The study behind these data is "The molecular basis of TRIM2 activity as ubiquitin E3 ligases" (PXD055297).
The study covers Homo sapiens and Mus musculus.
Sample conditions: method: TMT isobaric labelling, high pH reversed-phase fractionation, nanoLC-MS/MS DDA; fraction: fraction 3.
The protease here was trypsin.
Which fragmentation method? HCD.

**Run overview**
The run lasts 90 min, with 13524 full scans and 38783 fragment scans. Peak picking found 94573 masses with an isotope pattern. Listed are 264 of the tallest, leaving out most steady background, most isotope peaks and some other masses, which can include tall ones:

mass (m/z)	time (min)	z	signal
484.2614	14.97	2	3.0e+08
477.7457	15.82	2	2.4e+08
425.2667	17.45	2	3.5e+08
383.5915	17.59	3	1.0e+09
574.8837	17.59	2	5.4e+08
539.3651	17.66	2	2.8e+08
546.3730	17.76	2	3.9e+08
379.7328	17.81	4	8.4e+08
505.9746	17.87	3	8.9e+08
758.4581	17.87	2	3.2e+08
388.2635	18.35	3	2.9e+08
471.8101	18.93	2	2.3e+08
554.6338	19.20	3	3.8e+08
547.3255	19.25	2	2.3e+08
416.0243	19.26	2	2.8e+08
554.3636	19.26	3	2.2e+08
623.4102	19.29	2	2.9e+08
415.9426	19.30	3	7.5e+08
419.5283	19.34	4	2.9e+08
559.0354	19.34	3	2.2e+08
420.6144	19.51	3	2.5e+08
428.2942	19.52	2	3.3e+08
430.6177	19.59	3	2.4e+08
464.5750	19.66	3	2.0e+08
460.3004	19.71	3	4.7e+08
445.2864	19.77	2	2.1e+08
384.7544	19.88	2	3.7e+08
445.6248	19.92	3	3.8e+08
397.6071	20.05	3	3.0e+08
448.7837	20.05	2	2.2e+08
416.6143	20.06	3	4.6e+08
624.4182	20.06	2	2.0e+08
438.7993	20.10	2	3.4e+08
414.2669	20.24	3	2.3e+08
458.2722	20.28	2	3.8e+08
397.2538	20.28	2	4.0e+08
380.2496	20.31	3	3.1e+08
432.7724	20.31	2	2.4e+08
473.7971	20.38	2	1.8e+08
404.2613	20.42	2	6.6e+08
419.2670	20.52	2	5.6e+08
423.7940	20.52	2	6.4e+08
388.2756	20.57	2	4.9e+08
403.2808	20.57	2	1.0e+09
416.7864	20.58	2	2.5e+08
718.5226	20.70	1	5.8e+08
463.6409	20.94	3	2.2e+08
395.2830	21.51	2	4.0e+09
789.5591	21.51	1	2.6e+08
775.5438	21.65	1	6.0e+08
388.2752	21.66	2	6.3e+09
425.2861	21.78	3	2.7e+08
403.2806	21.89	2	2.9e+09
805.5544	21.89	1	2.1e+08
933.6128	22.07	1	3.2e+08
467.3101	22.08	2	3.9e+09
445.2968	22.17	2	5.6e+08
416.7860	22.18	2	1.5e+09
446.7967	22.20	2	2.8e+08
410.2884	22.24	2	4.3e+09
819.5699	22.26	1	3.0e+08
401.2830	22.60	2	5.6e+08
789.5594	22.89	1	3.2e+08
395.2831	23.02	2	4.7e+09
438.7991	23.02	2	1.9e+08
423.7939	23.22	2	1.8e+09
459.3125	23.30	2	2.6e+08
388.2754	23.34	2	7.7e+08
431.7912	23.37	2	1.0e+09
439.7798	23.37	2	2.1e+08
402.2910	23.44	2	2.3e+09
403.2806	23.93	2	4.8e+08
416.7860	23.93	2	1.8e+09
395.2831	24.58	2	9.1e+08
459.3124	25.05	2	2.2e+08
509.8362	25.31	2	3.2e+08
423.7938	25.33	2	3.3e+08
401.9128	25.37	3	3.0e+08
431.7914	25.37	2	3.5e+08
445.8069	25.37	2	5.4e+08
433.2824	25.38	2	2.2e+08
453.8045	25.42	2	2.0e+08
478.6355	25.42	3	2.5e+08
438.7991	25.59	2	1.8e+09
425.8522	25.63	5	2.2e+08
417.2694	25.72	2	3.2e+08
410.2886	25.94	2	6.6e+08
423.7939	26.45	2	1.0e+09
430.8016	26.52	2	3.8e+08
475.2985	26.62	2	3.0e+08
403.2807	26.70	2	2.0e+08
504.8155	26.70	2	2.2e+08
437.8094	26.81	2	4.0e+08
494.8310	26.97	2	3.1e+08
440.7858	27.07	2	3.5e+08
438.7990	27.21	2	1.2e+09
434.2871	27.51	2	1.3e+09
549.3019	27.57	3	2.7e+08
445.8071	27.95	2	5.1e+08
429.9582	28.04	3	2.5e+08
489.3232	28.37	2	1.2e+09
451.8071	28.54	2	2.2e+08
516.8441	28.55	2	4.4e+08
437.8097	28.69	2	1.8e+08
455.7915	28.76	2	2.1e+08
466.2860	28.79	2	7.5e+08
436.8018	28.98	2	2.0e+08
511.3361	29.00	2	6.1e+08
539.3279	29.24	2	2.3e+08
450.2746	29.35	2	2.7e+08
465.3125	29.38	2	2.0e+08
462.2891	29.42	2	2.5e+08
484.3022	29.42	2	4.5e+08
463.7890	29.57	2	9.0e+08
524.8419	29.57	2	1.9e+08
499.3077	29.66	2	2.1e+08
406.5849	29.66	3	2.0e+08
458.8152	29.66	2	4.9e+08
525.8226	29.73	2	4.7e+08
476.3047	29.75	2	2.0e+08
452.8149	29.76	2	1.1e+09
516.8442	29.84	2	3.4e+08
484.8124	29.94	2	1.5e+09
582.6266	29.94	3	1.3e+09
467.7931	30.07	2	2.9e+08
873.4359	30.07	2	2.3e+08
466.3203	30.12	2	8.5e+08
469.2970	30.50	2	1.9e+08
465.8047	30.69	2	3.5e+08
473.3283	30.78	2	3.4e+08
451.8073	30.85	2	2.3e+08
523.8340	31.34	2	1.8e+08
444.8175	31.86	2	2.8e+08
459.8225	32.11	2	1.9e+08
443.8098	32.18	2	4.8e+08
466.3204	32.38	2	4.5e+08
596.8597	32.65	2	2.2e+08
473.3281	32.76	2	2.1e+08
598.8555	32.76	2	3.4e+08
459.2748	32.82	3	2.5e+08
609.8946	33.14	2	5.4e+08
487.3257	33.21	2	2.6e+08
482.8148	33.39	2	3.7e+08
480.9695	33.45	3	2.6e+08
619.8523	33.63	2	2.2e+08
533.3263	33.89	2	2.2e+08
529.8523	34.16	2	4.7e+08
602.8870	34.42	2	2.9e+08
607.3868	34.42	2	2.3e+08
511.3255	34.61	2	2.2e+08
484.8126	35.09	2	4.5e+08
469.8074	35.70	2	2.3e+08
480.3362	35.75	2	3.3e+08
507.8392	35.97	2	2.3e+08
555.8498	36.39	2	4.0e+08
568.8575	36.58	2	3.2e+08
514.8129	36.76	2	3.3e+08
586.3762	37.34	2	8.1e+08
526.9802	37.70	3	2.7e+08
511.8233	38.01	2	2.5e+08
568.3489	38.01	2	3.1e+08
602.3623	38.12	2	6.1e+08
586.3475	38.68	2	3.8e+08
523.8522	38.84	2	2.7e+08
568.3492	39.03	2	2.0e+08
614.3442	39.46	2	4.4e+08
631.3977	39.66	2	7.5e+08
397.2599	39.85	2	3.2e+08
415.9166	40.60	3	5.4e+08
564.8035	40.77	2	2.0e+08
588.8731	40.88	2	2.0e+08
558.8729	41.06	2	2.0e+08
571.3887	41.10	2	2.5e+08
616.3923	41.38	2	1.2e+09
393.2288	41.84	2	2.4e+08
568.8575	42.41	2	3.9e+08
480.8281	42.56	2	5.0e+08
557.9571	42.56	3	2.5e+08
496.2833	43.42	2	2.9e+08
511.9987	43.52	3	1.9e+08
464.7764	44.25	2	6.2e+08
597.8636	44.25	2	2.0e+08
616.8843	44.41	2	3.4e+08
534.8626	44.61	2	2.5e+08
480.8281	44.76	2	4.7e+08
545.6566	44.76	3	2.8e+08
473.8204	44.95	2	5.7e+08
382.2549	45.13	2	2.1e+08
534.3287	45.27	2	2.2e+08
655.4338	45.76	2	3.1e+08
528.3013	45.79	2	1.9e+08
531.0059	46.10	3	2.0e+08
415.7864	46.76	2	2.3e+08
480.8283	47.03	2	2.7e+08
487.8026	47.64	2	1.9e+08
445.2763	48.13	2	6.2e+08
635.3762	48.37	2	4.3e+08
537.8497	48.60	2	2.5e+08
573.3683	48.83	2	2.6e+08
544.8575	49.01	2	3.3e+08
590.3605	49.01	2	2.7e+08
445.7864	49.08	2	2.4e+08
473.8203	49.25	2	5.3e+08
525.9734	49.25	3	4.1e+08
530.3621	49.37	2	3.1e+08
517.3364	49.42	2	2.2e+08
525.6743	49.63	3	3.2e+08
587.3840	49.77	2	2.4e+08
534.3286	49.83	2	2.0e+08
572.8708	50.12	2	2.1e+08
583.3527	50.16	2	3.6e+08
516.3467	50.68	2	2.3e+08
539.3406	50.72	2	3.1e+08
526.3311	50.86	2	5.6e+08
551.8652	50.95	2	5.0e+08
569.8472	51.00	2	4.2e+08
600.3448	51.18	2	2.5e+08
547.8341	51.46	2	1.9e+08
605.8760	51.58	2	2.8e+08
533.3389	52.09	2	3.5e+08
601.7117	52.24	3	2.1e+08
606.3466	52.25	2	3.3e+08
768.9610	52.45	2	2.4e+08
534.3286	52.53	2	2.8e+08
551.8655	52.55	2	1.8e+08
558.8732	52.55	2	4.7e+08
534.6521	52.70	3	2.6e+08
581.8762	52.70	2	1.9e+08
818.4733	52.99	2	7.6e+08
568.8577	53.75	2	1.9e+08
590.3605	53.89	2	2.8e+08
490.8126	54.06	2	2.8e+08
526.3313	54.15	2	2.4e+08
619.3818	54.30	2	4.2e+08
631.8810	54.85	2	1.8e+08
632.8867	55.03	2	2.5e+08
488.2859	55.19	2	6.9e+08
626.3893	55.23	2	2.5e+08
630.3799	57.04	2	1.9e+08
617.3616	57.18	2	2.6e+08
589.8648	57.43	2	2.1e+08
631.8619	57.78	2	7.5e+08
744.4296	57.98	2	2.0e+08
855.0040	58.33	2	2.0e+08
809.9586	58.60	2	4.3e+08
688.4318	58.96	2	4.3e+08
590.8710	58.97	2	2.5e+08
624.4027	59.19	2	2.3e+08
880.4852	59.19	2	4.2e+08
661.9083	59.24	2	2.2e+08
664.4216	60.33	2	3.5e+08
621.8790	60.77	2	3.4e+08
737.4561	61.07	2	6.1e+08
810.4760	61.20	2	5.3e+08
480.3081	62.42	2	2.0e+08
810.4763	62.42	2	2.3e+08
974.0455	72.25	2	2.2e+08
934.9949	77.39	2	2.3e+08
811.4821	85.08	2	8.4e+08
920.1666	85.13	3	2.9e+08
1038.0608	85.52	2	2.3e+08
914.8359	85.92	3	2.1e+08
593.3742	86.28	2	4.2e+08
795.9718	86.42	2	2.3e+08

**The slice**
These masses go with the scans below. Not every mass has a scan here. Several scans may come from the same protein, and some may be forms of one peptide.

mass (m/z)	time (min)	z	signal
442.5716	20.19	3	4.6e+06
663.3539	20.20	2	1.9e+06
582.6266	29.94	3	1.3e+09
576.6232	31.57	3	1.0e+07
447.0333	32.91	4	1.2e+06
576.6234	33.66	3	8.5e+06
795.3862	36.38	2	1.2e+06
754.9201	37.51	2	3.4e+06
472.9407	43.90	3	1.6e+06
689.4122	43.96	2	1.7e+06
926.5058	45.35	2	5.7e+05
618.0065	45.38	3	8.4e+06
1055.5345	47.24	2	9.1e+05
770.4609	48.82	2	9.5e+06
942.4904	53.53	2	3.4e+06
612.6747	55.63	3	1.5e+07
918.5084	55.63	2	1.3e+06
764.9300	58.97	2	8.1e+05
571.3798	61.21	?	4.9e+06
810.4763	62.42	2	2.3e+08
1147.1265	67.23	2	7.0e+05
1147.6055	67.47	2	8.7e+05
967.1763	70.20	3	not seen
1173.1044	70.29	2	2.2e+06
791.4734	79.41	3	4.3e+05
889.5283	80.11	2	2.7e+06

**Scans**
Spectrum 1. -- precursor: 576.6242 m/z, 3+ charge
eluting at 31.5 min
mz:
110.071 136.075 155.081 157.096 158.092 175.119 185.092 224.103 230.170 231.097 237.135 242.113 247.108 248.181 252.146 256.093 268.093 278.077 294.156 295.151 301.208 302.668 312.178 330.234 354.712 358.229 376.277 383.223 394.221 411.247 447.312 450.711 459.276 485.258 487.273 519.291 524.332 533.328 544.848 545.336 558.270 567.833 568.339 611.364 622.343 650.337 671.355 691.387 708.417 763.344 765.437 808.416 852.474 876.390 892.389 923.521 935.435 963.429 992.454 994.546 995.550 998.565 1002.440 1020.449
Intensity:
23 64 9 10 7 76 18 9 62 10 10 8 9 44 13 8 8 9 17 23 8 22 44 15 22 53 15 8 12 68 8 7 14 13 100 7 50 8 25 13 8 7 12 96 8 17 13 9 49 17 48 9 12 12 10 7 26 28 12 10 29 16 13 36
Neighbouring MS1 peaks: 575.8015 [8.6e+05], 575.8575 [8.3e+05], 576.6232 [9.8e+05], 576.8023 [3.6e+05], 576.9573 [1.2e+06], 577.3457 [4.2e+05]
Call: (tmt)-QEYD(-h2o)ESGPSIVHR
P(correct): 80%
Alternative assignments: (tmt)-QEYDE(-h2o)SGPSIVHR 5%
Positional isomers that this scan does not fully resolve.
Ion assignments, assuming the first: 487.273 -> b2, 611.364 -> y5, 175.119 -> y1, 411.247 -> y3, 136.075 -> immonium Y, 230.170 -> tag ion, 358.229 -> b1, 524.332 -> y4, 708.417 -> y6, 765.437 -> y7, 312.178 -> y2, 1020.449 -> b7, 963.429 -> b6, 935.435 -> a6, 110.071 -> immonium H, 295.151 -> y2-17, 354.712 -> y6^2, 185.092 -> PS internal, 650.337 -> b3, 330.234 -> a1, 459.276 -> a2, 1002.440 -> b7-18, 394.221 -> y3-17, 852.474 -> y8, 876.390 -> b5, 992.454 -> a7, 157.096 -> PS-28 internal, 237.135 -> VH internal, 224.103 -> SGP-18 internal, 155.081 -> GP internal, 691.387 -> y6-17, 383.223 -> y7^2, 242.113 -> SGP internal, 622.343 -> a3, 158.092 -> y1-17

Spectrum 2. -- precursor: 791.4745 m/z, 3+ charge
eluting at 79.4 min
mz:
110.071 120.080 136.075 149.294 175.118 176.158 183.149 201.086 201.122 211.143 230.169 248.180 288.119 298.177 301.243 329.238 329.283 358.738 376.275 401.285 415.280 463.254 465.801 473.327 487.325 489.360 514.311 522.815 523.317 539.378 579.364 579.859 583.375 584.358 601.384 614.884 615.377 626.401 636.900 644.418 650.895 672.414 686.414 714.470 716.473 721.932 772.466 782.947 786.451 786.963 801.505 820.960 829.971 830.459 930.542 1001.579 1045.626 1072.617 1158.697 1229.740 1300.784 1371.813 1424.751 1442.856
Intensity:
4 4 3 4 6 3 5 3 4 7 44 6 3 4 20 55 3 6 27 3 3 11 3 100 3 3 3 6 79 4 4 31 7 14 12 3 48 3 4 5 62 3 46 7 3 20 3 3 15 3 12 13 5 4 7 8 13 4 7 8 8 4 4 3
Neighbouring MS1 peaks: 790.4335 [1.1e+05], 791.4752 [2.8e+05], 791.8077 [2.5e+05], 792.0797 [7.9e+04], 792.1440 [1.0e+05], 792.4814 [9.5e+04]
Call: (tmt)-K(tmt)EITDIAAAAESLQPK(tmt)
P(correct): 99%
Alternative assignments: n/a
Ion assignments: 473.327 -> y2, 523.317 -> b5^2, 650.895 -> b8^2, 615.377 -> b7^2, 686.414 -> b9^2, 230.169 -> tag ion, 579.859 -> b6^2, 376.275 -> y1, 721.932 -> b10^2, 786.451 -> b11^2, 584.358 -> y3-17, 1045.626 -> b5, 820.960 -> b12-18^2, 801.505 -> y5, 601.384 -> y3, 1229.740 -> b7, 1001.579 -> y7, 1300.784 -> b8, 583.375 -> y3-18, 714.470 -> y4, 930.542 -> y6, 358.738 -> b2^2, 829.971 -> b12^2, 1371.813 -> b9, 1072.617 -> y8, 201.122 -> SL internal, 415.280 -> b3^2, 716.473 -> b2, 465.801 -> b4^2, 288.119 -> AES internal, 514.311 -> b5-18^2, 1442.856 -> b10, 201.086 -> AE internal

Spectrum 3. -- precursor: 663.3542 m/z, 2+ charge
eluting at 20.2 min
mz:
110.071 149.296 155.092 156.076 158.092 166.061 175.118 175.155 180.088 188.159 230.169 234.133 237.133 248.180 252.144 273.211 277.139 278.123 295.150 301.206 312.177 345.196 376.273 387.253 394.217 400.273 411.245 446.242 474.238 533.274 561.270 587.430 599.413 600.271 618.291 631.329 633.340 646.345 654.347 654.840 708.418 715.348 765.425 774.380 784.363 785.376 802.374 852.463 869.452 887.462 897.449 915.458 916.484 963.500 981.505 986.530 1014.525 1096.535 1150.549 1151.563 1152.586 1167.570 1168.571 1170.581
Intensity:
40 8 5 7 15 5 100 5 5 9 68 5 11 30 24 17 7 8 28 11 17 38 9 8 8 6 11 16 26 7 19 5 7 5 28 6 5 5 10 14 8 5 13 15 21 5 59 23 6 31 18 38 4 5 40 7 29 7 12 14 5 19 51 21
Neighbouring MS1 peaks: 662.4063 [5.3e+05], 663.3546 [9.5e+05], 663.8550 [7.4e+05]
Call: (tmt)-DESGPSIVHR
P(correct): 99%
Alternative assignments: n/a
Ion assignments: 175.118 -> y1, 230.169 -> tag ion, 802.374 -> b6, 110.071 -> immonium H, 981.505 -> y9, 915.458 -> b7, 345.196 -> b1, 887.462 -> a7, 1014.525 -> b8, 618.291 -> b4, 295.150 -> y2-17, 474.238 -> b2, 852.463 -> y8, 784.363 -> b6-18, 561.270 -> b3, 897.449 -> b7-18, 312.177 -> y2, 446.242 -> a2, 774.380 -> a6, 158.092 -> y1-17, 654.840 -> p-17^2, 765.425 -> y7, 411.245 -> y3, 237.133 -> VH internal, 654.347 -> p-18^2, 394.217 -> y3-17, 708.418 -> y6, 533.274 -> a3, 986.530 -> a8, 963.500 -> y9-18, 715.348 -> b5

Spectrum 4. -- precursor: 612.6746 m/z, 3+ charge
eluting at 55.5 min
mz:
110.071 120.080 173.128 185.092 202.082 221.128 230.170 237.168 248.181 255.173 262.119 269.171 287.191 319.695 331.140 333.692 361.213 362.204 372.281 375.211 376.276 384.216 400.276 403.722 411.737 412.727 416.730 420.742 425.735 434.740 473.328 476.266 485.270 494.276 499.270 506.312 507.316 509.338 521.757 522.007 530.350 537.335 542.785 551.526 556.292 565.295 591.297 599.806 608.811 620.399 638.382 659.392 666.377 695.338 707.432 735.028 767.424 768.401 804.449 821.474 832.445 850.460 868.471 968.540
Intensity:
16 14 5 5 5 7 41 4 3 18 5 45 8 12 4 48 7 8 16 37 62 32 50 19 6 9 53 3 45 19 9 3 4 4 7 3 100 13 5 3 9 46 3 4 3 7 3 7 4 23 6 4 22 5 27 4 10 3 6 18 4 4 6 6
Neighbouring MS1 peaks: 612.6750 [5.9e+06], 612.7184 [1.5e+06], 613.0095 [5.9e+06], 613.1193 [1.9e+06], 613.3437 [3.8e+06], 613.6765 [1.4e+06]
Call: (tmt)-GIHETTFNSIMK(tmt)
P(correct): 99%
Alternative assignments: n/a
Ion assignments: 507.316 -> y2, 376.276 -> y1, 400.276 -> b2, 333.692 -> b4^2, 537.335 -> b3, 269.171 -> b3^2, 425.735 -> b6-18^2, 230.170 -> tag ion, 375.211 -> b5-18^2, 384.216 -> b5^2, 707.432 -> y4, 620.399 -> y3, 666.377 -> b4, 434.740 -> b6^2, 821.474 -> y5, 110.071 -> immonium H, 372.281 -> a2, 120.080 -> immonium F, 509.338 -> a3, 767.424 -> b5, 287.191 -> b1, 565.295 -> b8^2, 499.270 -> b7-18^2, 599.806 -> b9-18^2, 868.471 -> b6, 804.449 -> y5-17, 638.382 -> a4, 968.540 -> y6, 262.119 -> FN internal, 202.082 -> NS internal, 850.460 -> b6-18, 608.811 -> b9^2, 476.266 -> y6-17^2, 556.292 -> b8-18^2

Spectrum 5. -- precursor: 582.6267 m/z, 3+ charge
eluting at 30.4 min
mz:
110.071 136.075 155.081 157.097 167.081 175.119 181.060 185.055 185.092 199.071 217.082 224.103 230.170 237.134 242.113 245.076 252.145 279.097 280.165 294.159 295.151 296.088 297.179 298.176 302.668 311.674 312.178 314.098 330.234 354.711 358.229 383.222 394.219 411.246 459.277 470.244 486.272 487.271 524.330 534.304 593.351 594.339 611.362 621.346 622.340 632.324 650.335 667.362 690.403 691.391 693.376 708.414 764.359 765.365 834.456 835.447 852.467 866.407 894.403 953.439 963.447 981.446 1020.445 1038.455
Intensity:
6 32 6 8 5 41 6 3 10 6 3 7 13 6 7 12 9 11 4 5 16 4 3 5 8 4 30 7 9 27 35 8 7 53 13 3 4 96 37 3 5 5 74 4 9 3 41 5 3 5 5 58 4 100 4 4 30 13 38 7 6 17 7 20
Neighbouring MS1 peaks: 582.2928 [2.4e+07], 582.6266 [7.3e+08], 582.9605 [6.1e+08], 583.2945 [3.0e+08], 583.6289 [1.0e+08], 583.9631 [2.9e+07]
Compared with scan 3, this peptide measures about 420.16 Da heavier. The peaks in common include that scan's y1, y2, y3, y6 and y8. Shifted by that mass: that scan's b1 to 765.365 (b4 here), b2 to 894.403 (b5 here), b4 to 1038.455 (b7 here).
Call: (tmt)-QEYDESGPSIVHR
P(correct): 99%
Alternative assignments: n/a
Ion assignments: 765.365 -> b4, 487.271 -> b2, 611.362 -> y5, 708.414 -> y6, 411.246 -> y3, 650.335 -> b3, 175.119 -> y1, 894.403 -> b5, 524.330 -> y4, 358.229 -> b1, 136.075 -> immonium Y, 852.467 -> y8, 312.178 -> y2, 354.711 -> y6^2, 1038.455 -> b7, 295.151 -> y2-17, 459.277 -> a2, 866.407 -> a5, 230.170 -> tag ion, 245.076 -> DE internal, 279.097 -> YD internal, 185.092 -> PS internal, 622.340 -> a3, 330.234 -> a1, 157.097 -> PS-28 internal, 383.222 -> y7^2, 224.103 -> SGP-18 internal, 1020.445 -> b7-18, 394.219 -> y3-17, 242.113 -> SGP internal, 237.134 -> VH internal, 199.071 -> ES-18 internal, 110.071 -> immonium H, 155.081 -> GP internal, 594.339 -> y5-17, 691.391 -> y6-17, 298.176 -> PSI internal, 167.081 -> PS-18 internal, 593.351 -> y5-18, 834.456 -> y8-18, 835.447 -> y8-17, 280.165 -> PSI-18 internal, 690.403 -> y6-18, 217.082 -> ES internal, 297.179 -> y5-18^2, 534.304 -> PSIVH internal, 470.244 -> b2-17, 632.324 -> b3-18

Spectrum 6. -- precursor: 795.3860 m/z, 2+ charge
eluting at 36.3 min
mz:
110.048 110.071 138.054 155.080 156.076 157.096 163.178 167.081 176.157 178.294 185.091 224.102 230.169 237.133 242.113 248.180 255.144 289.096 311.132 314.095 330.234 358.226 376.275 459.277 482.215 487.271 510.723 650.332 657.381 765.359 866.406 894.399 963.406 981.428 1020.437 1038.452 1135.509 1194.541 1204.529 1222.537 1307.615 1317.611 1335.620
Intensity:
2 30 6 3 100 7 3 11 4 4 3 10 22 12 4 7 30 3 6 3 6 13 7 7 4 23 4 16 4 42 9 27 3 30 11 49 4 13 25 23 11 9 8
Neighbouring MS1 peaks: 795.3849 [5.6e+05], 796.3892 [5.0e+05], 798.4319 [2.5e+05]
Against scan 5, the neutral mass is about 156.10 Da lighter. Recurring here: that scan's b1, b2, b3, b4, b5 and b7. Moved by the same mass: that scan's y2 to 156.076 (y1 here), y3 to 255.144 (y2 here).
Call: (tmt)-QEYDESGPSIVH
P(correct): 99%
Alternative assignments: n/a
Ion assignments: 156.076 -> y1, 1038.452 -> b7, 765.359 -> b4, 981.428 -> b6, 255.144 -> y2, 110.071 -> immonium H, 894.399 -> b5, 1204.529 -> b9-18, 1222.537 -> b9, 487.271 -> b2, 230.169 -> tag ion, 650.332 -> b3, 1194.541 -> a9, 358.226 -> b1, 237.133 -> y2-18, 167.081 -> PS-18 internal, 1020.437 -> b7-18, 224.102 -> SGP-18 internal, 866.406 -> a5, 1317.611 -> b10-18, 1335.620 -> b10, 157.096 -> PS-28 internal, 459.277 -> a2, 330.234 -> a1, 1135.509 -> b8, 242.113 -> SGP internal, 155.080 -> GP internal, 185.091 -> PS internal

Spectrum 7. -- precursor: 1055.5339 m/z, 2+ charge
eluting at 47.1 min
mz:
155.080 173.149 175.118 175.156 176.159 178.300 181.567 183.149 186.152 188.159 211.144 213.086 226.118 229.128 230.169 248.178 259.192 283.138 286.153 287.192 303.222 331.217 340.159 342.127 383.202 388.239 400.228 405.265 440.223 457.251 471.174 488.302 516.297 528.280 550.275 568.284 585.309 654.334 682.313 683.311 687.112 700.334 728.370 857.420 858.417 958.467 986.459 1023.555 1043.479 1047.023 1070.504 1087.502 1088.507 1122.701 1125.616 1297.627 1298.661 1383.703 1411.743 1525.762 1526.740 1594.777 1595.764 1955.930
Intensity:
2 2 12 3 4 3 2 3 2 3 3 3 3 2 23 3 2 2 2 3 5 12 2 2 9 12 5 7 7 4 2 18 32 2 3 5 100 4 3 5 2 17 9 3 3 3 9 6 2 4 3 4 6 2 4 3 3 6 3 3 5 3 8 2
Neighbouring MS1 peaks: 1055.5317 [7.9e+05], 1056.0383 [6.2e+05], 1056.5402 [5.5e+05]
Call: unidentified

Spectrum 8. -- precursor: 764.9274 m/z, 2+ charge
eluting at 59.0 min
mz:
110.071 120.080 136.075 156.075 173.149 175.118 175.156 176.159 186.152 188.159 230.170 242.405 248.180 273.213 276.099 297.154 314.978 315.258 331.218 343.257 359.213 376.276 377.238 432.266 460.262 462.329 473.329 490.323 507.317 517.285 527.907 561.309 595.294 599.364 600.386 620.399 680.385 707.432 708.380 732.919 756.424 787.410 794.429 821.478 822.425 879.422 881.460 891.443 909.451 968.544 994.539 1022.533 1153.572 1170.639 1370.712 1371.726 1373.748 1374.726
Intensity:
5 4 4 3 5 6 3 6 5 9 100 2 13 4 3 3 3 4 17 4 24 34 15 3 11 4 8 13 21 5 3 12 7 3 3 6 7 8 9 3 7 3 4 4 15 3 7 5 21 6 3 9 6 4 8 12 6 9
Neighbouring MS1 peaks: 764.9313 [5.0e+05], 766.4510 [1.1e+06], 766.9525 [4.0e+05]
Relative to scan 4, the neutral mass is about 307.16 Da lighter. The peaks in common include scan 4's y1, y2, y3, y4, y5 and y6. Shifted by that mass: scan 4's b4 to 359.213 (b1 here), b5 to 460.262 (b2 here), b6 to 561.309 (b3 here).
Call: (tmt)-ETTFNSIMK(tmt)
P(correct): 99%
Alternative assignments: n/a
Ion assignments: 230.170 -> tag ion, 376.276 -> y1, 359.213 -> b1, 507.317 -> y2, 909.451 -> b6, 331.218 -> a1, 822.425 -> b5, 561.309 -> b3, 460.262 -> b2, 708.380 -> b4, 1022.533 -> b7, 707.432 -> y4, 881.460 -> a6, 680.385 -> a4, 968.544 -> y6, 620.399 -> y3, 1153.572 -> b8, 891.443 -> b6-18, 821.478 -> y5, 1170.639 -> y8, 120.080 -> immonium F, 794.429 -> a5, 994.539 -> a7, 432.266 -> a2

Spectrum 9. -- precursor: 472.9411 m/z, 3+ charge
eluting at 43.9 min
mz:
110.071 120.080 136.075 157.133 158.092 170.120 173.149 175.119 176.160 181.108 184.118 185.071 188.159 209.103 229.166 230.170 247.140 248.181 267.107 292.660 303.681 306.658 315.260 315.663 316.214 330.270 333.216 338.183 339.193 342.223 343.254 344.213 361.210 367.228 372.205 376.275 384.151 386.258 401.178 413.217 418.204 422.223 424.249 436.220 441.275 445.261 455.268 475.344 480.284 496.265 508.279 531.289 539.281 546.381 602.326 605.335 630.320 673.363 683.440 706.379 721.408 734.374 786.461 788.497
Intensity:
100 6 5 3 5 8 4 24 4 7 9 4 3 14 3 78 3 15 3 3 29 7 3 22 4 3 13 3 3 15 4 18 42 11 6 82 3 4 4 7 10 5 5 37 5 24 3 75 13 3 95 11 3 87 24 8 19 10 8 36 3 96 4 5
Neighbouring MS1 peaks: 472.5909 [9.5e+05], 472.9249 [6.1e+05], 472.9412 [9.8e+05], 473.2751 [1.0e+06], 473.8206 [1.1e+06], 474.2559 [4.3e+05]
Call: (tmt)-MFPEHAVK(tmt)
P(correct): 99%
Alternative assignments: n/a
Ion assignments: 110.071 -> immonium H, 734.374 -> b4, 508.279 -> b2, 546.381 -> y3, 376.275 -> y1, 230.170 -> tag ion, 475.344 -> y2, 361.210 -> b1, 436.220 -> b5^2, 706.379 -> a4, 342.223 -> y4^2, 209.103 -> HA internal, 480.284 -> a2, 333.216 -> a1, 683.440 -> y4, 605.335 -> b3, 181.108 -> HA-28 internal, 120.080 -> immonium F, 267.107 -> EH internal, 455.268 -> y6^2

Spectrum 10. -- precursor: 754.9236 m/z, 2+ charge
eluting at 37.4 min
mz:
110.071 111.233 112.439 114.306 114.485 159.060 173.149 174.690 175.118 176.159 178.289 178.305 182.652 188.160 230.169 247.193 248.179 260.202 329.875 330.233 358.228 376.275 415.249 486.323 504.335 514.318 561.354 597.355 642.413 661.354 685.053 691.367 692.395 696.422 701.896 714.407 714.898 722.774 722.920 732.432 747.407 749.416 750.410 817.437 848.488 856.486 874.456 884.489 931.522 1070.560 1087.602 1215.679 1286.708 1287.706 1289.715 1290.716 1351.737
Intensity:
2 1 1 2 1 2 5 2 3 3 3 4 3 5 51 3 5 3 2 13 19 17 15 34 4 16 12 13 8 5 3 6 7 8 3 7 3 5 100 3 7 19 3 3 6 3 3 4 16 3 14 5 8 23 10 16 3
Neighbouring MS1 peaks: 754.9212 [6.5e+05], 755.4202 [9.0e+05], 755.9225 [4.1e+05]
Call: (tmt)-QGVM(ox)VGMGQK(tmt)
P(correct): 99%
Alternative assignments: n/a
Ion assignments: 722.920 -> p-64^2, 230.169 -> tag ion, 486.323 -> a3, 749.416 -> y5, 358.228 -> b1, 376.275 -> y1, 931.522 -> y7-64, 514.318 -> b3, 415.249 -> b2, 597.355 -> b4-64, 330.233 -> a1, 561.354 -> y3, 696.422 -> b5-64, 692.395 -> y4, 848.488 -> y6, 661.354 -> b4, 884.489 -> b7-64, 504.335 -> y2, 817.437 -> b6

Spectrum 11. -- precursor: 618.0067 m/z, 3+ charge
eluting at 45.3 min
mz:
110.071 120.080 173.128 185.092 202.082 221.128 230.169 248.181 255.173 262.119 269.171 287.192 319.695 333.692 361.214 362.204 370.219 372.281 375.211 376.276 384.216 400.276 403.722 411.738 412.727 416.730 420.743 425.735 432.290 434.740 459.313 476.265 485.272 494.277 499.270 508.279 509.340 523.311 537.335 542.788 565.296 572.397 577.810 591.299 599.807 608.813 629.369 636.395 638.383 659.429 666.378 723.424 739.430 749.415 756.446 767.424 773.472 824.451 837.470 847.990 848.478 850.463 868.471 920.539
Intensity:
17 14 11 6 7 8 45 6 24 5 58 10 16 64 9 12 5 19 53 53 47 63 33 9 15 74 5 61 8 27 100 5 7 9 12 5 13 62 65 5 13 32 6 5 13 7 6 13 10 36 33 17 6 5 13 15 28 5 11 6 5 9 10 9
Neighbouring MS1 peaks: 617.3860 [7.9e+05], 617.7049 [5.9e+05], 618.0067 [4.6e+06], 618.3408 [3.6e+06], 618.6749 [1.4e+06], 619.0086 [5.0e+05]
Compared with scan 4, this peptide measures about 16.00 Da heavier. Shared peaks include scan 4's b4^2, b5, b5^2, b6, b6^2, b8^2, b9^2 and y1. Moved by the same mass: that scan's y2 to 523.311, y3 to 636.395, y4 to 723.424, y5 to 837.470.
Call: (tmt)-GIHETTFNSIM(ox)K(tmt)
P(correct): 99%
Alternative assignments: n/a
Ion assignments: 459.313 -> y2-64, 537.335 -> b3, 333.692 -> b4^2, 400.276 -> b2, 523.311 -> y2, 425.735 -> b6-18^2, 269.171 -> b3^2, 376.276 -> y1, 375.211 -> b5-18^2, 384.216 -> b5^2, 230.169 -> tag ion, 659.429 -> y4-64, 666.378 -> b4, 572.397 -> y3-64, 773.472 -> y5-64, 434.740 -> b6^2, 372.281 -> a2, 723.424 -> y4, 110.071 -> immonium H, 767.424 -> b5, 120.080 -> immonium F, 565.296 -> b8^2, 599.807 -> b9-18^2, 509.340 -> a3, 636.395 -> y3, 499.270 -> b7-18^2, 837.470 -> y5, 868.471 -> b6, 287.192 -> b1, 638.383 -> a4, 920.539 -> y6-64, 850.463 -> b6-18, 608.813 -> b9^2, 202.082 -> NS internal, 739.430 -> a5, 262.119 -> FN internal, 508.279 -> b7^2, 749.415 -> b5-18

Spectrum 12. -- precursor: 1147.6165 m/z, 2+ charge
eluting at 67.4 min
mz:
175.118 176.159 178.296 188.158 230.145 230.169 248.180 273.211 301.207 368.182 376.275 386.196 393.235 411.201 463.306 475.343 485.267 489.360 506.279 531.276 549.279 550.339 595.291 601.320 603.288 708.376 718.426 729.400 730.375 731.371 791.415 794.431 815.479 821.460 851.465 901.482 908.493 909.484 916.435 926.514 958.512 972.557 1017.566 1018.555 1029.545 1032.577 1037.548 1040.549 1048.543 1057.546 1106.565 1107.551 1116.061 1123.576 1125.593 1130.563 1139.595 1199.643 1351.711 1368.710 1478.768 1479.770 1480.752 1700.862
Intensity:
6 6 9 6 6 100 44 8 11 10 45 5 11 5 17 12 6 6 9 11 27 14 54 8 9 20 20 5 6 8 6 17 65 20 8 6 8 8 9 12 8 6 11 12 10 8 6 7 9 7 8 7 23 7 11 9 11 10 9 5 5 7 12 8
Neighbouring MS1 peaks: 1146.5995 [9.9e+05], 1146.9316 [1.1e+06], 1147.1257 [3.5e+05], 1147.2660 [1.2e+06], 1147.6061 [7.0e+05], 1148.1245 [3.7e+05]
Call: (tmt)-YSDLLSQSLN(deam)QPPASSK(tmt)
P(correct): 55%
Alternative assignments: (tmt)-YSDLLSQ(deam)SLNQPPASSK(tmt) 25%; (tmt)-YSDLLSQSLNQPPASSK(tmt) isolated at M+1 5%
Deamidation and a 13C precursor both add about 1 Da.
Ion assignments, assuming the first: 230.169 -> tag ion, 815.479 -> y6, 595.291 -> b3, 376.275 -> y1, 708.376 -> b4, 821.460 -> b5, 718.426 -> y5, 463.306 -> y2, 550.339 -> y3, 926.514 -> y7-17, 393.235 -> b1, 908.493 -> b6, 1106.565 -> b8-17, 1123.576 -> b8, 1040.549 -> y8-18

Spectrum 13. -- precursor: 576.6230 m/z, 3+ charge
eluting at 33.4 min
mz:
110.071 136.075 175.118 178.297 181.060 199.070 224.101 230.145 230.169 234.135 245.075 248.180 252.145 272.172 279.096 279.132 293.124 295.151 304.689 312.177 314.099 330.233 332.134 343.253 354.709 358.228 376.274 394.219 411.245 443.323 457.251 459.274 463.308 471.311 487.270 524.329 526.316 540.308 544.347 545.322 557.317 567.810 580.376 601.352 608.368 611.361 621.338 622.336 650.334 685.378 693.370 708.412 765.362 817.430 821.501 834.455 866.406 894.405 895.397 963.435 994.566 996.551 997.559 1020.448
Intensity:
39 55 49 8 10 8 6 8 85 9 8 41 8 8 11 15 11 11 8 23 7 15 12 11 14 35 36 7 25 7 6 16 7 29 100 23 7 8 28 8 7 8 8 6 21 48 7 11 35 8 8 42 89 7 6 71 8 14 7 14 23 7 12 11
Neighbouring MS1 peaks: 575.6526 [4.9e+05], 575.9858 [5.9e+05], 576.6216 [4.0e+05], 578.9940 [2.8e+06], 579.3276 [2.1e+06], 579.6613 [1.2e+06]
Relative to scan 5, the neutral mass is about 18.01 Da lighter. The peaks in common include that scan's b5, y1, y2, y3, y4, y5, y6 and y6^2. Shifted by that mass: that scan's b7 to 1020.448, y8 to 834.455.
Call: (tmt)-QEYDES(-h2o)GPSIVHR
P(correct): 90%
Alternative assignments: n/a
Ion assignments: 487.270 -> b2, 765.362 -> b4, 230.169 -> tag ion, 834.455 -> y8, 136.075 -> immonium Y, 175.118 -> y1, 611.361 -> y5, 708.412 -> y6, 110.071 -> immonium H, 358.228 -> b1, 650.334 -> b3, 411.245 -> y3, 524.329 -> y4, 312.177 -> y2, 459.274 -> a2, 330.233 -> a1, 354.709 -> y6^2, 894.405 -> b5, 1020.448 -> b7, 279.096 -> YD internal, 622.336 -> a3, 295.151 -> y2-17, 181.060 -> ES(-h2o)-18 internal, 245.075 -> DE internal, 199.070 -> ES(-h2o) internal, 866.406 -> a5, 394.219 -> y3-17, 314.099 -> DES(-h2o) internal, 817.430 -> y8-17, 224.101 -> S(-h2o)GP internal

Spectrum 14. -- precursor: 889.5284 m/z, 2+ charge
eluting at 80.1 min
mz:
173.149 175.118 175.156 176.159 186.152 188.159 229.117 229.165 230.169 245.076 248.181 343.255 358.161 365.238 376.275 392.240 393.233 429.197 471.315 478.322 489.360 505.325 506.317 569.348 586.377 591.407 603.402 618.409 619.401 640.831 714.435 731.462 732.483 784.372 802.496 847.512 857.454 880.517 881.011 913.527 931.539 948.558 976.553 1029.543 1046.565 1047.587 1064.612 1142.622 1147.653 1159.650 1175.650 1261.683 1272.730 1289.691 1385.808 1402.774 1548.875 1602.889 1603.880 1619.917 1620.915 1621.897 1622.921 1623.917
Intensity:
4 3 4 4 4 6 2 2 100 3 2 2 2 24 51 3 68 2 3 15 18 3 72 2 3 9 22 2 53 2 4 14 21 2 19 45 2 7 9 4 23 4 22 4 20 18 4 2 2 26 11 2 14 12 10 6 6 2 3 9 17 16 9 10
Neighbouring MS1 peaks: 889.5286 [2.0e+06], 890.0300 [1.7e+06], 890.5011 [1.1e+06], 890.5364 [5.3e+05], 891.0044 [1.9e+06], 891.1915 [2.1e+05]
Call: (tmt)-YLILDEAQNIK(tmt)
P(correct): 99%
Alternative assignments: n/a
Ion assignments: 230.169 -> tag ion, 506.317 -> b2, 393.233 -> b1, 619.401 -> b3, 376.275 -> y1, 847.512 -> b5, 1159.650 -> y8, 365.238 -> a1, 931.539 -> y6, 603.402 -> y3, 976.553 -> b6, 732.483 -> b4, 1046.565 -> y7, 802.496 -> y5, 489.360 -> y2, 1047.587 -> b7, 478.322 -> a2, 731.462 -> y4, 1272.730 -> y9, 1289.691 -> b9, 1175.650 -> b8, 1385.808 -> y10, 881.011 -> p-17^2, 591.407 -> a3, 880.517 -> p-18^2, 1402.774 -> b10, 714.435 -> y4-17, 948.558 -> a6, 913.527 -> y6-18, 1029.543 -> y7-17, 586.377 -> y3-17, 245.076 -> DE internal, 358.161 -> LDE internal, 1142.622 -> y8-17, 1147.653 -> a8, 429.197 -> LDEA internal, 229.117 -> LD internal

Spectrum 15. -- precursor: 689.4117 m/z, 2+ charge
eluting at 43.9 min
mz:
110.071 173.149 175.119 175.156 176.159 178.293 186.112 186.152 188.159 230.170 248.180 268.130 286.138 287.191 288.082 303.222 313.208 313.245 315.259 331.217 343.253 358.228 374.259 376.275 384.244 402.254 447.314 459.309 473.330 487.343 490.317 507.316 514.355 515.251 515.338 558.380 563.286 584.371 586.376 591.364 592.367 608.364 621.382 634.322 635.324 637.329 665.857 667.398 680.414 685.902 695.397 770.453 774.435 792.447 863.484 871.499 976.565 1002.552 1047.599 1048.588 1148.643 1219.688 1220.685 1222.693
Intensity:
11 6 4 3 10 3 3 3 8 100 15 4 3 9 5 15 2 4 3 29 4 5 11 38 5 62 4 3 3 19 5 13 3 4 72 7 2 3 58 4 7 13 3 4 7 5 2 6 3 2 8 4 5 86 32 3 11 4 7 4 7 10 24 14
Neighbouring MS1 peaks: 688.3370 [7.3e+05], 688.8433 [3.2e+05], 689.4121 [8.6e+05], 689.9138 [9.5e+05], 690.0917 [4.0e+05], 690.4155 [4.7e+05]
Call: (tmt)-TALAPSTMK(tmt)
P(correct): 99%
Alternative assignments: n/a
Ion assignments: 230.170 -> tag ion, 792.447 -> y5, 515.338 -> b3, 402.254 -> b2, 586.376 -> b4, 376.275 -> y1, 863.484 -> y6, 331.217 -> b1, 487.343 -> a3, 303.222 -> a1, 507.316 -> y2, 608.364 -> y3, 976.565 -> y7, 374.259 -> a2, 695.397 -> y4, 1047.599 -> y8, 558.380 -> a4, 774.435 -> y5-18, 384.244 -> b2-18, 770.453 -> b6, 1002.552 -> b8, 268.130 -> PST-18 internal, 871.499 -> b7, 286.138 -> PST internal

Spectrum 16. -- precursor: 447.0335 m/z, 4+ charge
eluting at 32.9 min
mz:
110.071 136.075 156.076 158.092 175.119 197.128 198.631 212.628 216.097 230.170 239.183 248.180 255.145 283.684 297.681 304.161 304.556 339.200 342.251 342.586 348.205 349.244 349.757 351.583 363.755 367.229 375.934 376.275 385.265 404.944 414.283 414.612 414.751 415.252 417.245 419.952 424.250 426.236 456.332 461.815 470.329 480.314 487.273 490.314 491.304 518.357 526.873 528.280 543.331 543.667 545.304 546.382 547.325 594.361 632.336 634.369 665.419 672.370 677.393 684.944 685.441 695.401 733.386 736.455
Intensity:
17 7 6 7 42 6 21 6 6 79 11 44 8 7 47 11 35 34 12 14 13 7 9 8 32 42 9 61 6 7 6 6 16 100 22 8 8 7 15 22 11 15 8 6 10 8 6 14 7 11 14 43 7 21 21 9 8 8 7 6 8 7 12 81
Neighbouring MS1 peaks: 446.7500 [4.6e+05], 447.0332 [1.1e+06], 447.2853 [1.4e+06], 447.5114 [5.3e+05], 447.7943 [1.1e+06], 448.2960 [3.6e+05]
Call: (tmt)-RK(tmt)PVLTSQLER
P(correct): 99%
Alternative assignments: n/a
Ion assignments: 230.170 -> tag ion, 175.119 -> y1, 363.755 -> b2-17^2, 461.815 -> b4-17^2, 417.245 -> y3, 632.336 -> y5, 528.280 -> y4-17, 545.304 -> y4, 733.386 -> y6, 470.329 -> b4^2, 304.161 -> y2, 518.357 -> b5-17^2, 351.583 -> b5^3, 685.441 -> b8^2 iso1, 158.092 -> y1-17, 526.873 -> b5^2, 684.944 -> b8^2, 385.265 -> b6^3

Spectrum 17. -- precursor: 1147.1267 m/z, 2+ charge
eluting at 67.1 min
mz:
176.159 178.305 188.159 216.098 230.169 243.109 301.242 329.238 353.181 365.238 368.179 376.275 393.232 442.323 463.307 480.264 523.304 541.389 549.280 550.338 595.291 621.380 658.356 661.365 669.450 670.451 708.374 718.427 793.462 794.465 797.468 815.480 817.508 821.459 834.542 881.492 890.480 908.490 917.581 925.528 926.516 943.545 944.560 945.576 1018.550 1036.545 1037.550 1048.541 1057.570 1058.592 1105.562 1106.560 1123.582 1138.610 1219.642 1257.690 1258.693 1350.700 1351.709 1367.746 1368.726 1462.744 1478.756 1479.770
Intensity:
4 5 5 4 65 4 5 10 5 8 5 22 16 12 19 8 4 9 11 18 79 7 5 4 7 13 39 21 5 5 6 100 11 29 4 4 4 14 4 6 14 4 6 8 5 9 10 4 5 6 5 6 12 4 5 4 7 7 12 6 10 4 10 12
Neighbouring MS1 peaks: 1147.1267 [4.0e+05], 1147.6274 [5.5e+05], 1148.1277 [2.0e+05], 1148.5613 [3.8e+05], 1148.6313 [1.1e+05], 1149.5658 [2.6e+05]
Call: (tmt)-YSDLLSQSLNQPPASSK(tmt)
P(correct): 99%
Alternative assignments: n/a
Ion assignments: 815.480 -> y6, 595.291 -> b3, 230.169 -> tag ion, 708.374 -> b4, 821.459 -> b5, 376.275 -> y1, 718.427 -> y5, 463.307 -> y2, 550.338 -> y3, 393.232 -> b1, 908.490 -> b6, 926.516 -> y7-17, 1479.770 -> b11 iso1, 1123.582 -> b8, 1478.756 -> b11, 1037.550 -> b7 iso1, 1368.726 -> y11-17, 1036.545 -> b7, 480.264 -> b2, 365.238 -> a1, 621.380 -> y4, 1350.700 -> b10, 1367.746 -> y11-18, 1106.560 -> b8-17, 925.528 -> y7-18, 797.468 -> y6-18, 1219.642 -> b9-17, 794.465 -> a5 iso1, 353.181 -> PPAS internal, 793.462 -> a5, 1105.562 -> b8-18, 943.545 -> y7, 890.480 -> b6-18, 1257.690 -> y10, 1138.610 -> p-17^2, 216.098 -> SQ internal, 243.109 -> NQ internal

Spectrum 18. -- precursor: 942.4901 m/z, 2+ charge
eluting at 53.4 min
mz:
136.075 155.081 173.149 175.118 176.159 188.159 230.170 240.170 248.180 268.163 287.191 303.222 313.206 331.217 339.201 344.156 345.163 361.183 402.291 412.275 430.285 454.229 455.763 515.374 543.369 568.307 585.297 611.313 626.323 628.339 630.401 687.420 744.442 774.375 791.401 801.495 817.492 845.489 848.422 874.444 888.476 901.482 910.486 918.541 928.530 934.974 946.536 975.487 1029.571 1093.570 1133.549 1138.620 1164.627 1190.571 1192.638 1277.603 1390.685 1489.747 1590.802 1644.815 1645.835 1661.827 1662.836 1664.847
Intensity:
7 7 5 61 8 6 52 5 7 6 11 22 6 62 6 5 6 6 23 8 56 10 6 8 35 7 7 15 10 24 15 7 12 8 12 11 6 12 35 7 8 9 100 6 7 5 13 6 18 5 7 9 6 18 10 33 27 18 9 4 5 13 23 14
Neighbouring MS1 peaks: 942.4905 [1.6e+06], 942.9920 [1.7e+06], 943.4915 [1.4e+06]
Call: (tmt)-TVLSGGTTM(ox)YPGIADR
P(correct): 50%
Alternative assignments: (tmt)-TVLSGGTTM(ox)YPGLADR 50%
These differ only by I and L, which have the same mass.
Ion assignments, assuming the first: 910.486 -> p-64^2, 331.217 -> b1, 175.118 -> y1, 430.285 -> b2, 230.170 -> tag ion, 543.369 -> b3, 1277.603 -> y13-64, 1390.685 -> y14-64, 628.339 -> y6, 402.291 -> a2, 303.222 -> a1, 1190.571 -> y12-64, 1029.571 -> b9-64, 611.313 -> y6-17, 630.401 -> b4, 946.536 -> b8, 791.401 -> y7, 744.442 -> b6, 845.489 -> b7, 1192.638 -> b10-64, 454.229 -> PGIAD internal, 774.375 -> y7-17, 412.275 -> b2-18, 515.374 -> a3, 687.420 -> b5, 928.530 -> b8-18, 874.444 -> y8-64, 155.081 -> PG internal, 1133.549 -> y11-64, 136.075 -> immonium Y, 817.492 -> a7, 361.183 -> y3, 339.201 -> PGIA internal, 975.487 -> y9-64, 268.163 -> PGI internal, 918.541 -> a8, 1093.570 -> b9, 344.156 -> y3-17

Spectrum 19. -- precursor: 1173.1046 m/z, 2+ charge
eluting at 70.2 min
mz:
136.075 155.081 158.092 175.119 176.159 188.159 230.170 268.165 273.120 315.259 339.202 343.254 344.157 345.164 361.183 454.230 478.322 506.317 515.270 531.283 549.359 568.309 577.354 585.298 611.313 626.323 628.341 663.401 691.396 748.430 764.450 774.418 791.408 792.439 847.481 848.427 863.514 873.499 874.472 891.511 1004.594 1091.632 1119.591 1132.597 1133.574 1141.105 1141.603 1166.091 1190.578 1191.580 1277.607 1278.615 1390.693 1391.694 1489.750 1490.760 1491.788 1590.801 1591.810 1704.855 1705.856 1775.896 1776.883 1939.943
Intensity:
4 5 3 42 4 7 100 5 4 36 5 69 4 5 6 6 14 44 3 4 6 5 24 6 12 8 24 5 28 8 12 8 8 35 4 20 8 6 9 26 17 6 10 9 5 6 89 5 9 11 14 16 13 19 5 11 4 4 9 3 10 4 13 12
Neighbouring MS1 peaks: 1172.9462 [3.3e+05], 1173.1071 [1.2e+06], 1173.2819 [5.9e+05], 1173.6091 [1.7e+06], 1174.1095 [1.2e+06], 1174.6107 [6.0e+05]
Call: (tmt)-LYANTVLSGGTTM(ox)YPGIADR
P(correct): 50%
Alternative assignments: (tmt)-LYANTVLSGGTTM(ox)YPGLADR 50%
These differ only by I and L, which have the same mass.
Ion assignments, assuming the first: 230.170 -> tag ion, 343.254 -> b1, 506.317 -> b2, 175.119 -> y1, 315.259 -> a1, 792.439 -> b5, 691.396 -> b4, 891.511 -> b6, 577.354 -> b3, 628.341 -> y6, 1391.694 -> y14-64 iso1, 1004.594 -> b7, 1278.615 -> y13-64 iso1, 1277.607 -> y13-64, 478.322 -> a2, 1390.693 -> y14-64, 764.450 -> a5, 611.313 -> y6-17, 1191.580 -> y12-64 iso1, 1190.578 -> y12-64, 791.408 -> y7, 863.514 -> a6, 454.230 -> PGIAD internal, 1091.632 -> b8, 873.499 -> b6-18, 549.359 -> a3, 361.183 -> y3, 1141.105 -> p-64^2, 663.401 -> a4, 268.165 -> PGI internal, 339.202 -> PGIA internal, 155.081 -> PG internal, 136.075 -> immonium Y, 1590.801 -> y16-64, 531.283 -> y5, 1775.896 -> y18-64, 273.120 -> y2-17, 344.157 -> y3-17, 1704.855 -> y17-64, 158.092 -> y1-17

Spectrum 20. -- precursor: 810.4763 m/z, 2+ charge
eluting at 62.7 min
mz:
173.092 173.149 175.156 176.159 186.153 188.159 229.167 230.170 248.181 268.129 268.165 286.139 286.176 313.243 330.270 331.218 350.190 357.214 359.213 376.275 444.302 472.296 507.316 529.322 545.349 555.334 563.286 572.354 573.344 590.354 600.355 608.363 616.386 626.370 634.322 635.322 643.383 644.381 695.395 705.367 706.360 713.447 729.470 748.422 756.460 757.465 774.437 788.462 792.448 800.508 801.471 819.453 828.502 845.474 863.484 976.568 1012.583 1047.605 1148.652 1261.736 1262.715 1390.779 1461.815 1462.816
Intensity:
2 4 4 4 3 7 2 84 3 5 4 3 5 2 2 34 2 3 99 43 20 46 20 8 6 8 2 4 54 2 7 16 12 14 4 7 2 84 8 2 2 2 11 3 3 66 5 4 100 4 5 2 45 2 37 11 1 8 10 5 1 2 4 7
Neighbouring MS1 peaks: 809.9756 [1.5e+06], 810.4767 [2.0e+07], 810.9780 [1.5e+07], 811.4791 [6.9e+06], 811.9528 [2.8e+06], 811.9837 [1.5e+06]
Against scan 15, this peptide measures about 242.13 Da heavier. Recurring here: that scan's y1, y2, y3, y4, y5, y6, y7 and y8. Moved by the same mass: scan 15's b1 to 573.344 (b3 here), b2 to 644.381 (b4 here), b3 to 757.465 (b5 here), b4 to 828.502 (b6 here), b6 to 1012.583 (b8 here).
Call: (tmt)-EITALAPSTMK(tmt)
P(correct): 99%
Alternative assignments: n/a
Ion assignments: 792.448 -> y5, 359.213 -> b1, 230.170 -> tag ion, 644.381 -> b4, 757.465 -> b5, 573.344 -> b3, 472.296 -> b2, 828.502 -> b6, 376.275 -> y1, 863.484 -> y6, 331.218 -> a1, 444.302 -> a2, 507.316 -> y2, 608.363 -> y3, 626.370 -> b4-18, 616.386 -> a4, 976.568 -> y7, 729.470 -> a5, 1148.652 -> y9, 555.334 -> b3-18, 1047.605 -> y8, 695.395 -> y4, 545.349 -> a3, 268.129 -> PST-18 internal, 286.176 -> ITA internal, 801.471 -> p-18^2, 1261.736 -> y10, 774.437 -> y5-18, 268.165 -> ITA-18 internal, 800.508 -> a6, 286.139 -> PST internal, 357.214 -> TALA internal, 845.474 -> y6-18, 173.092 -> TA internal, 590.354 -> y3-18, 1012.583 -> b8

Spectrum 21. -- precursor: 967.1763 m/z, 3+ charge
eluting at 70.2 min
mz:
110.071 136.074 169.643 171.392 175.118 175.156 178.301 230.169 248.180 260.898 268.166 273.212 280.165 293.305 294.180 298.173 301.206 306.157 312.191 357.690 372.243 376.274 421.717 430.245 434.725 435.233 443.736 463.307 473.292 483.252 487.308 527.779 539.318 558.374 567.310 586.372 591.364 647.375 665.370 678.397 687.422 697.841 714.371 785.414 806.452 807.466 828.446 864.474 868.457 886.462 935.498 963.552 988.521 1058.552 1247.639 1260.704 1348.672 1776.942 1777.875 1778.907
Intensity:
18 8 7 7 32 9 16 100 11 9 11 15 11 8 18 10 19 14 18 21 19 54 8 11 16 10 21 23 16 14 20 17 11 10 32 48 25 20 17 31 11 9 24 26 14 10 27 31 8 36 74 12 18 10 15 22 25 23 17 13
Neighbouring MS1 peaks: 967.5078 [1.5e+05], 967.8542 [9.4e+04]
Call: (tmt)-AEHFATPAVGDSVQPSLVWSSQK(tmt)
P(correct): 90%
Alternative assignments: n/a
Ion assignments: 230.169 -> tag ion, 376.274 -> y1, 886.462 -> b6, 567.310 -> b3, 864.474 -> y5, 678.397 -> y4, 785.414 -> b5, 591.364 -> y3, 714.371 -> b4, 1260.704 -> y9, 443.736 -> b6^2, 357.690 -> b4^2, 487.308 -> y2-17, 301.206 -> b1, 110.071 -> immonium H, 527.779 -> b8^2, 434.725 -> b6-18^2, 273.212 -> a1, 483.252 -> b7-18^2, 963.552 -> y6, 268.166 -> PAV internal, 280.165 -> PSL-18 internal, 430.245 -> b2, 539.318 -> a3, 298.173 -> PSL internal, 697.841 -> b12-18^2, 868.457 -> b6-18

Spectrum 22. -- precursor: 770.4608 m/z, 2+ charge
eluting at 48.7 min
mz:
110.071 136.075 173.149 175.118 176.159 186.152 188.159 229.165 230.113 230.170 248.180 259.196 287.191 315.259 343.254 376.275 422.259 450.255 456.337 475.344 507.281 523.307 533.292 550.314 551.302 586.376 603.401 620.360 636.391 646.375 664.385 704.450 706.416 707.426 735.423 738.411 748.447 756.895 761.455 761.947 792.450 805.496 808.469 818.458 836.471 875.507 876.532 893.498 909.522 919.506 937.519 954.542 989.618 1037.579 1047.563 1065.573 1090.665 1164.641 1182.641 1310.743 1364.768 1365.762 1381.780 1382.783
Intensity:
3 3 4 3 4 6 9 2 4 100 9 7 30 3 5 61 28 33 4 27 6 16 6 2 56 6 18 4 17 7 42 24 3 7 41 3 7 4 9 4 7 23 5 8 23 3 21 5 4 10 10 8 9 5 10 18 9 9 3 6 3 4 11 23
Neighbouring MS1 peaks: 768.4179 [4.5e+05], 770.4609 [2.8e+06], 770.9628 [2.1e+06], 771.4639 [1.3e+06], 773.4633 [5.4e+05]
Call: (tmt)-GYTLATTQVK(tmt)
P(correct): 99%
Alternative assignments: n/a
Ion assignments: 230.170 -> tag ion, 376.275 -> y1, 551.302 -> b3, 664.385 -> b4, 735.423 -> b5, 450.255 -> b2, 287.191 -> b1, 422.259 -> a2, 475.344 -> y2, 704.450 -> y4, 805.496 -> y5, 836.471 -> b6, 876.532 -> y6, 1065.573 -> b8, 603.401 -> y3, 636.391 -> a4, 523.307 -> a3, 919.506 -> b7-18, 937.519 -> b7, 1047.563 -> b8-18, 761.455 -> p-18^2, 989.618 -> y7, 1164.641 -> b9, 1090.665 -> y8, 818.458 -> b6-18, 259.196 -> a1, 707.426 -> a5, 646.375 -> b4-18, 586.376 -> y3-17, 533.292 -> b3-18, 1037.579 -> a8, 909.522 -> a7, 761.947 -> p-17^2, 230.113 -> TQ internal, 136.075 -> immonium Y

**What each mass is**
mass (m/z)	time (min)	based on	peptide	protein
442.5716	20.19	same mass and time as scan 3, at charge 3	(tmt)-DESGPSIVHR	Actb (or a close relative)
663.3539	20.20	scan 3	(tmt)-DESGPSIVHR	Actb (or a close relative)
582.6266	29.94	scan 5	(tmt)-QEYDESGPSIVHR	Actb (or a close relative)
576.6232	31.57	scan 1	(tmt)-QEYD(-h2o)ESGPSIVHR (site uncertain)	Actb (or a close relative)
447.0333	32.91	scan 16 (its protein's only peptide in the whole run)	(tmt)-RK(tmt)PVLTSQLER	Aldh16a1 (rests on one peptide)
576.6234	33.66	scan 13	(tmt)-QEYDES(-h2o)GPSIVHR	Actb (or a close relative)
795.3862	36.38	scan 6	(tmt)-QEYDESGPSIVH	Actb (or a close relative)
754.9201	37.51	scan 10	(tmt)-QGVM(ox)VGMGQK(tmt)	Actb (or a close relative)
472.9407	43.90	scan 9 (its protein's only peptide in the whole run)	(tmt)-MFPEHAVK(tmt)	Rbm19 (rests on one peptide)
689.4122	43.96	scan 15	(tmt)-TALAPSTMK(tmt)	Actb (or a close relative)
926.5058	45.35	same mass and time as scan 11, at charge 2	(tmt)-GIHETTFNSIM(ox)K(tmt)	Actb (or a close relative)
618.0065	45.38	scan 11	(tmt)-GIHETTFNSIM(ox)K(tmt)	Actb (or a close relative)
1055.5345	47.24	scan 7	unassigned	-
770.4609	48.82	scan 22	(tmt)-GYTLATTQVK(tmt)	Srcap
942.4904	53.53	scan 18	(tmt)-TVLSGGTTM(ox)YPGIADR (I or L uncertain)	Actb (or a close relative)
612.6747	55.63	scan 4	(tmt)-GIHETTFNSIMK(tmt)	Actb (or a close relative)
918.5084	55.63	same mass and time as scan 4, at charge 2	(tmt)-GIHETTFNSIMK(tmt)	Actb (or a close relative)
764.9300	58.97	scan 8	(tmt)-ETTFNSIMK(tmt)	Actb (or a close relative)
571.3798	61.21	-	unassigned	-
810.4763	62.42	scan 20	(tmt)-EITALAPSTMK(tmt)	Actb (or a close relative)
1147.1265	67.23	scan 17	(tmt)-YSDLLSQSLNQPPASSK(tmt)	Srcap
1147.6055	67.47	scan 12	(tmt)-YSDLLSQSLN(deam)QPPASSK(tmt) (uncertain)	Srcap
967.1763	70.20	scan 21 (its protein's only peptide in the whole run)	(tmt)-AEHFATPAVGDSVQPSLVWSSQK(tmt)	Relch (rests on one peptide)
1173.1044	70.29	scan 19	(tmt)-LYANTVLSGGTTM(ox)YPGIADR (I or L uncertain)	Actb (or a close relative)
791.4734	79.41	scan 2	(tmt)-K(tmt)EITDIAAAAESLQPK(tmt)	Srcap
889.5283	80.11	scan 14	(tmt)-YLILDEAQNIK(tmt)	Srcap

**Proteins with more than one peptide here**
- Scans 1, 3, 4, 5, 6, 8, 10, 11, 13, 15, 18, 19 and 20: 10 peptides of Actin, cytoplasmic 1 (Actb, P60710). These scans cover residues 41-50, 273-284, 293-312, 316-326 and 360-372 of its 375 residues. Each could also come from a close relative.
- Scans 2, 12, 14, 17 and 22: 4 peptides of Snf2-related CREBBP activator protein (Srcap, A0A087WQ44). These scans cover residues 243-259, 594-619 and 754-764 of its 3271 residues.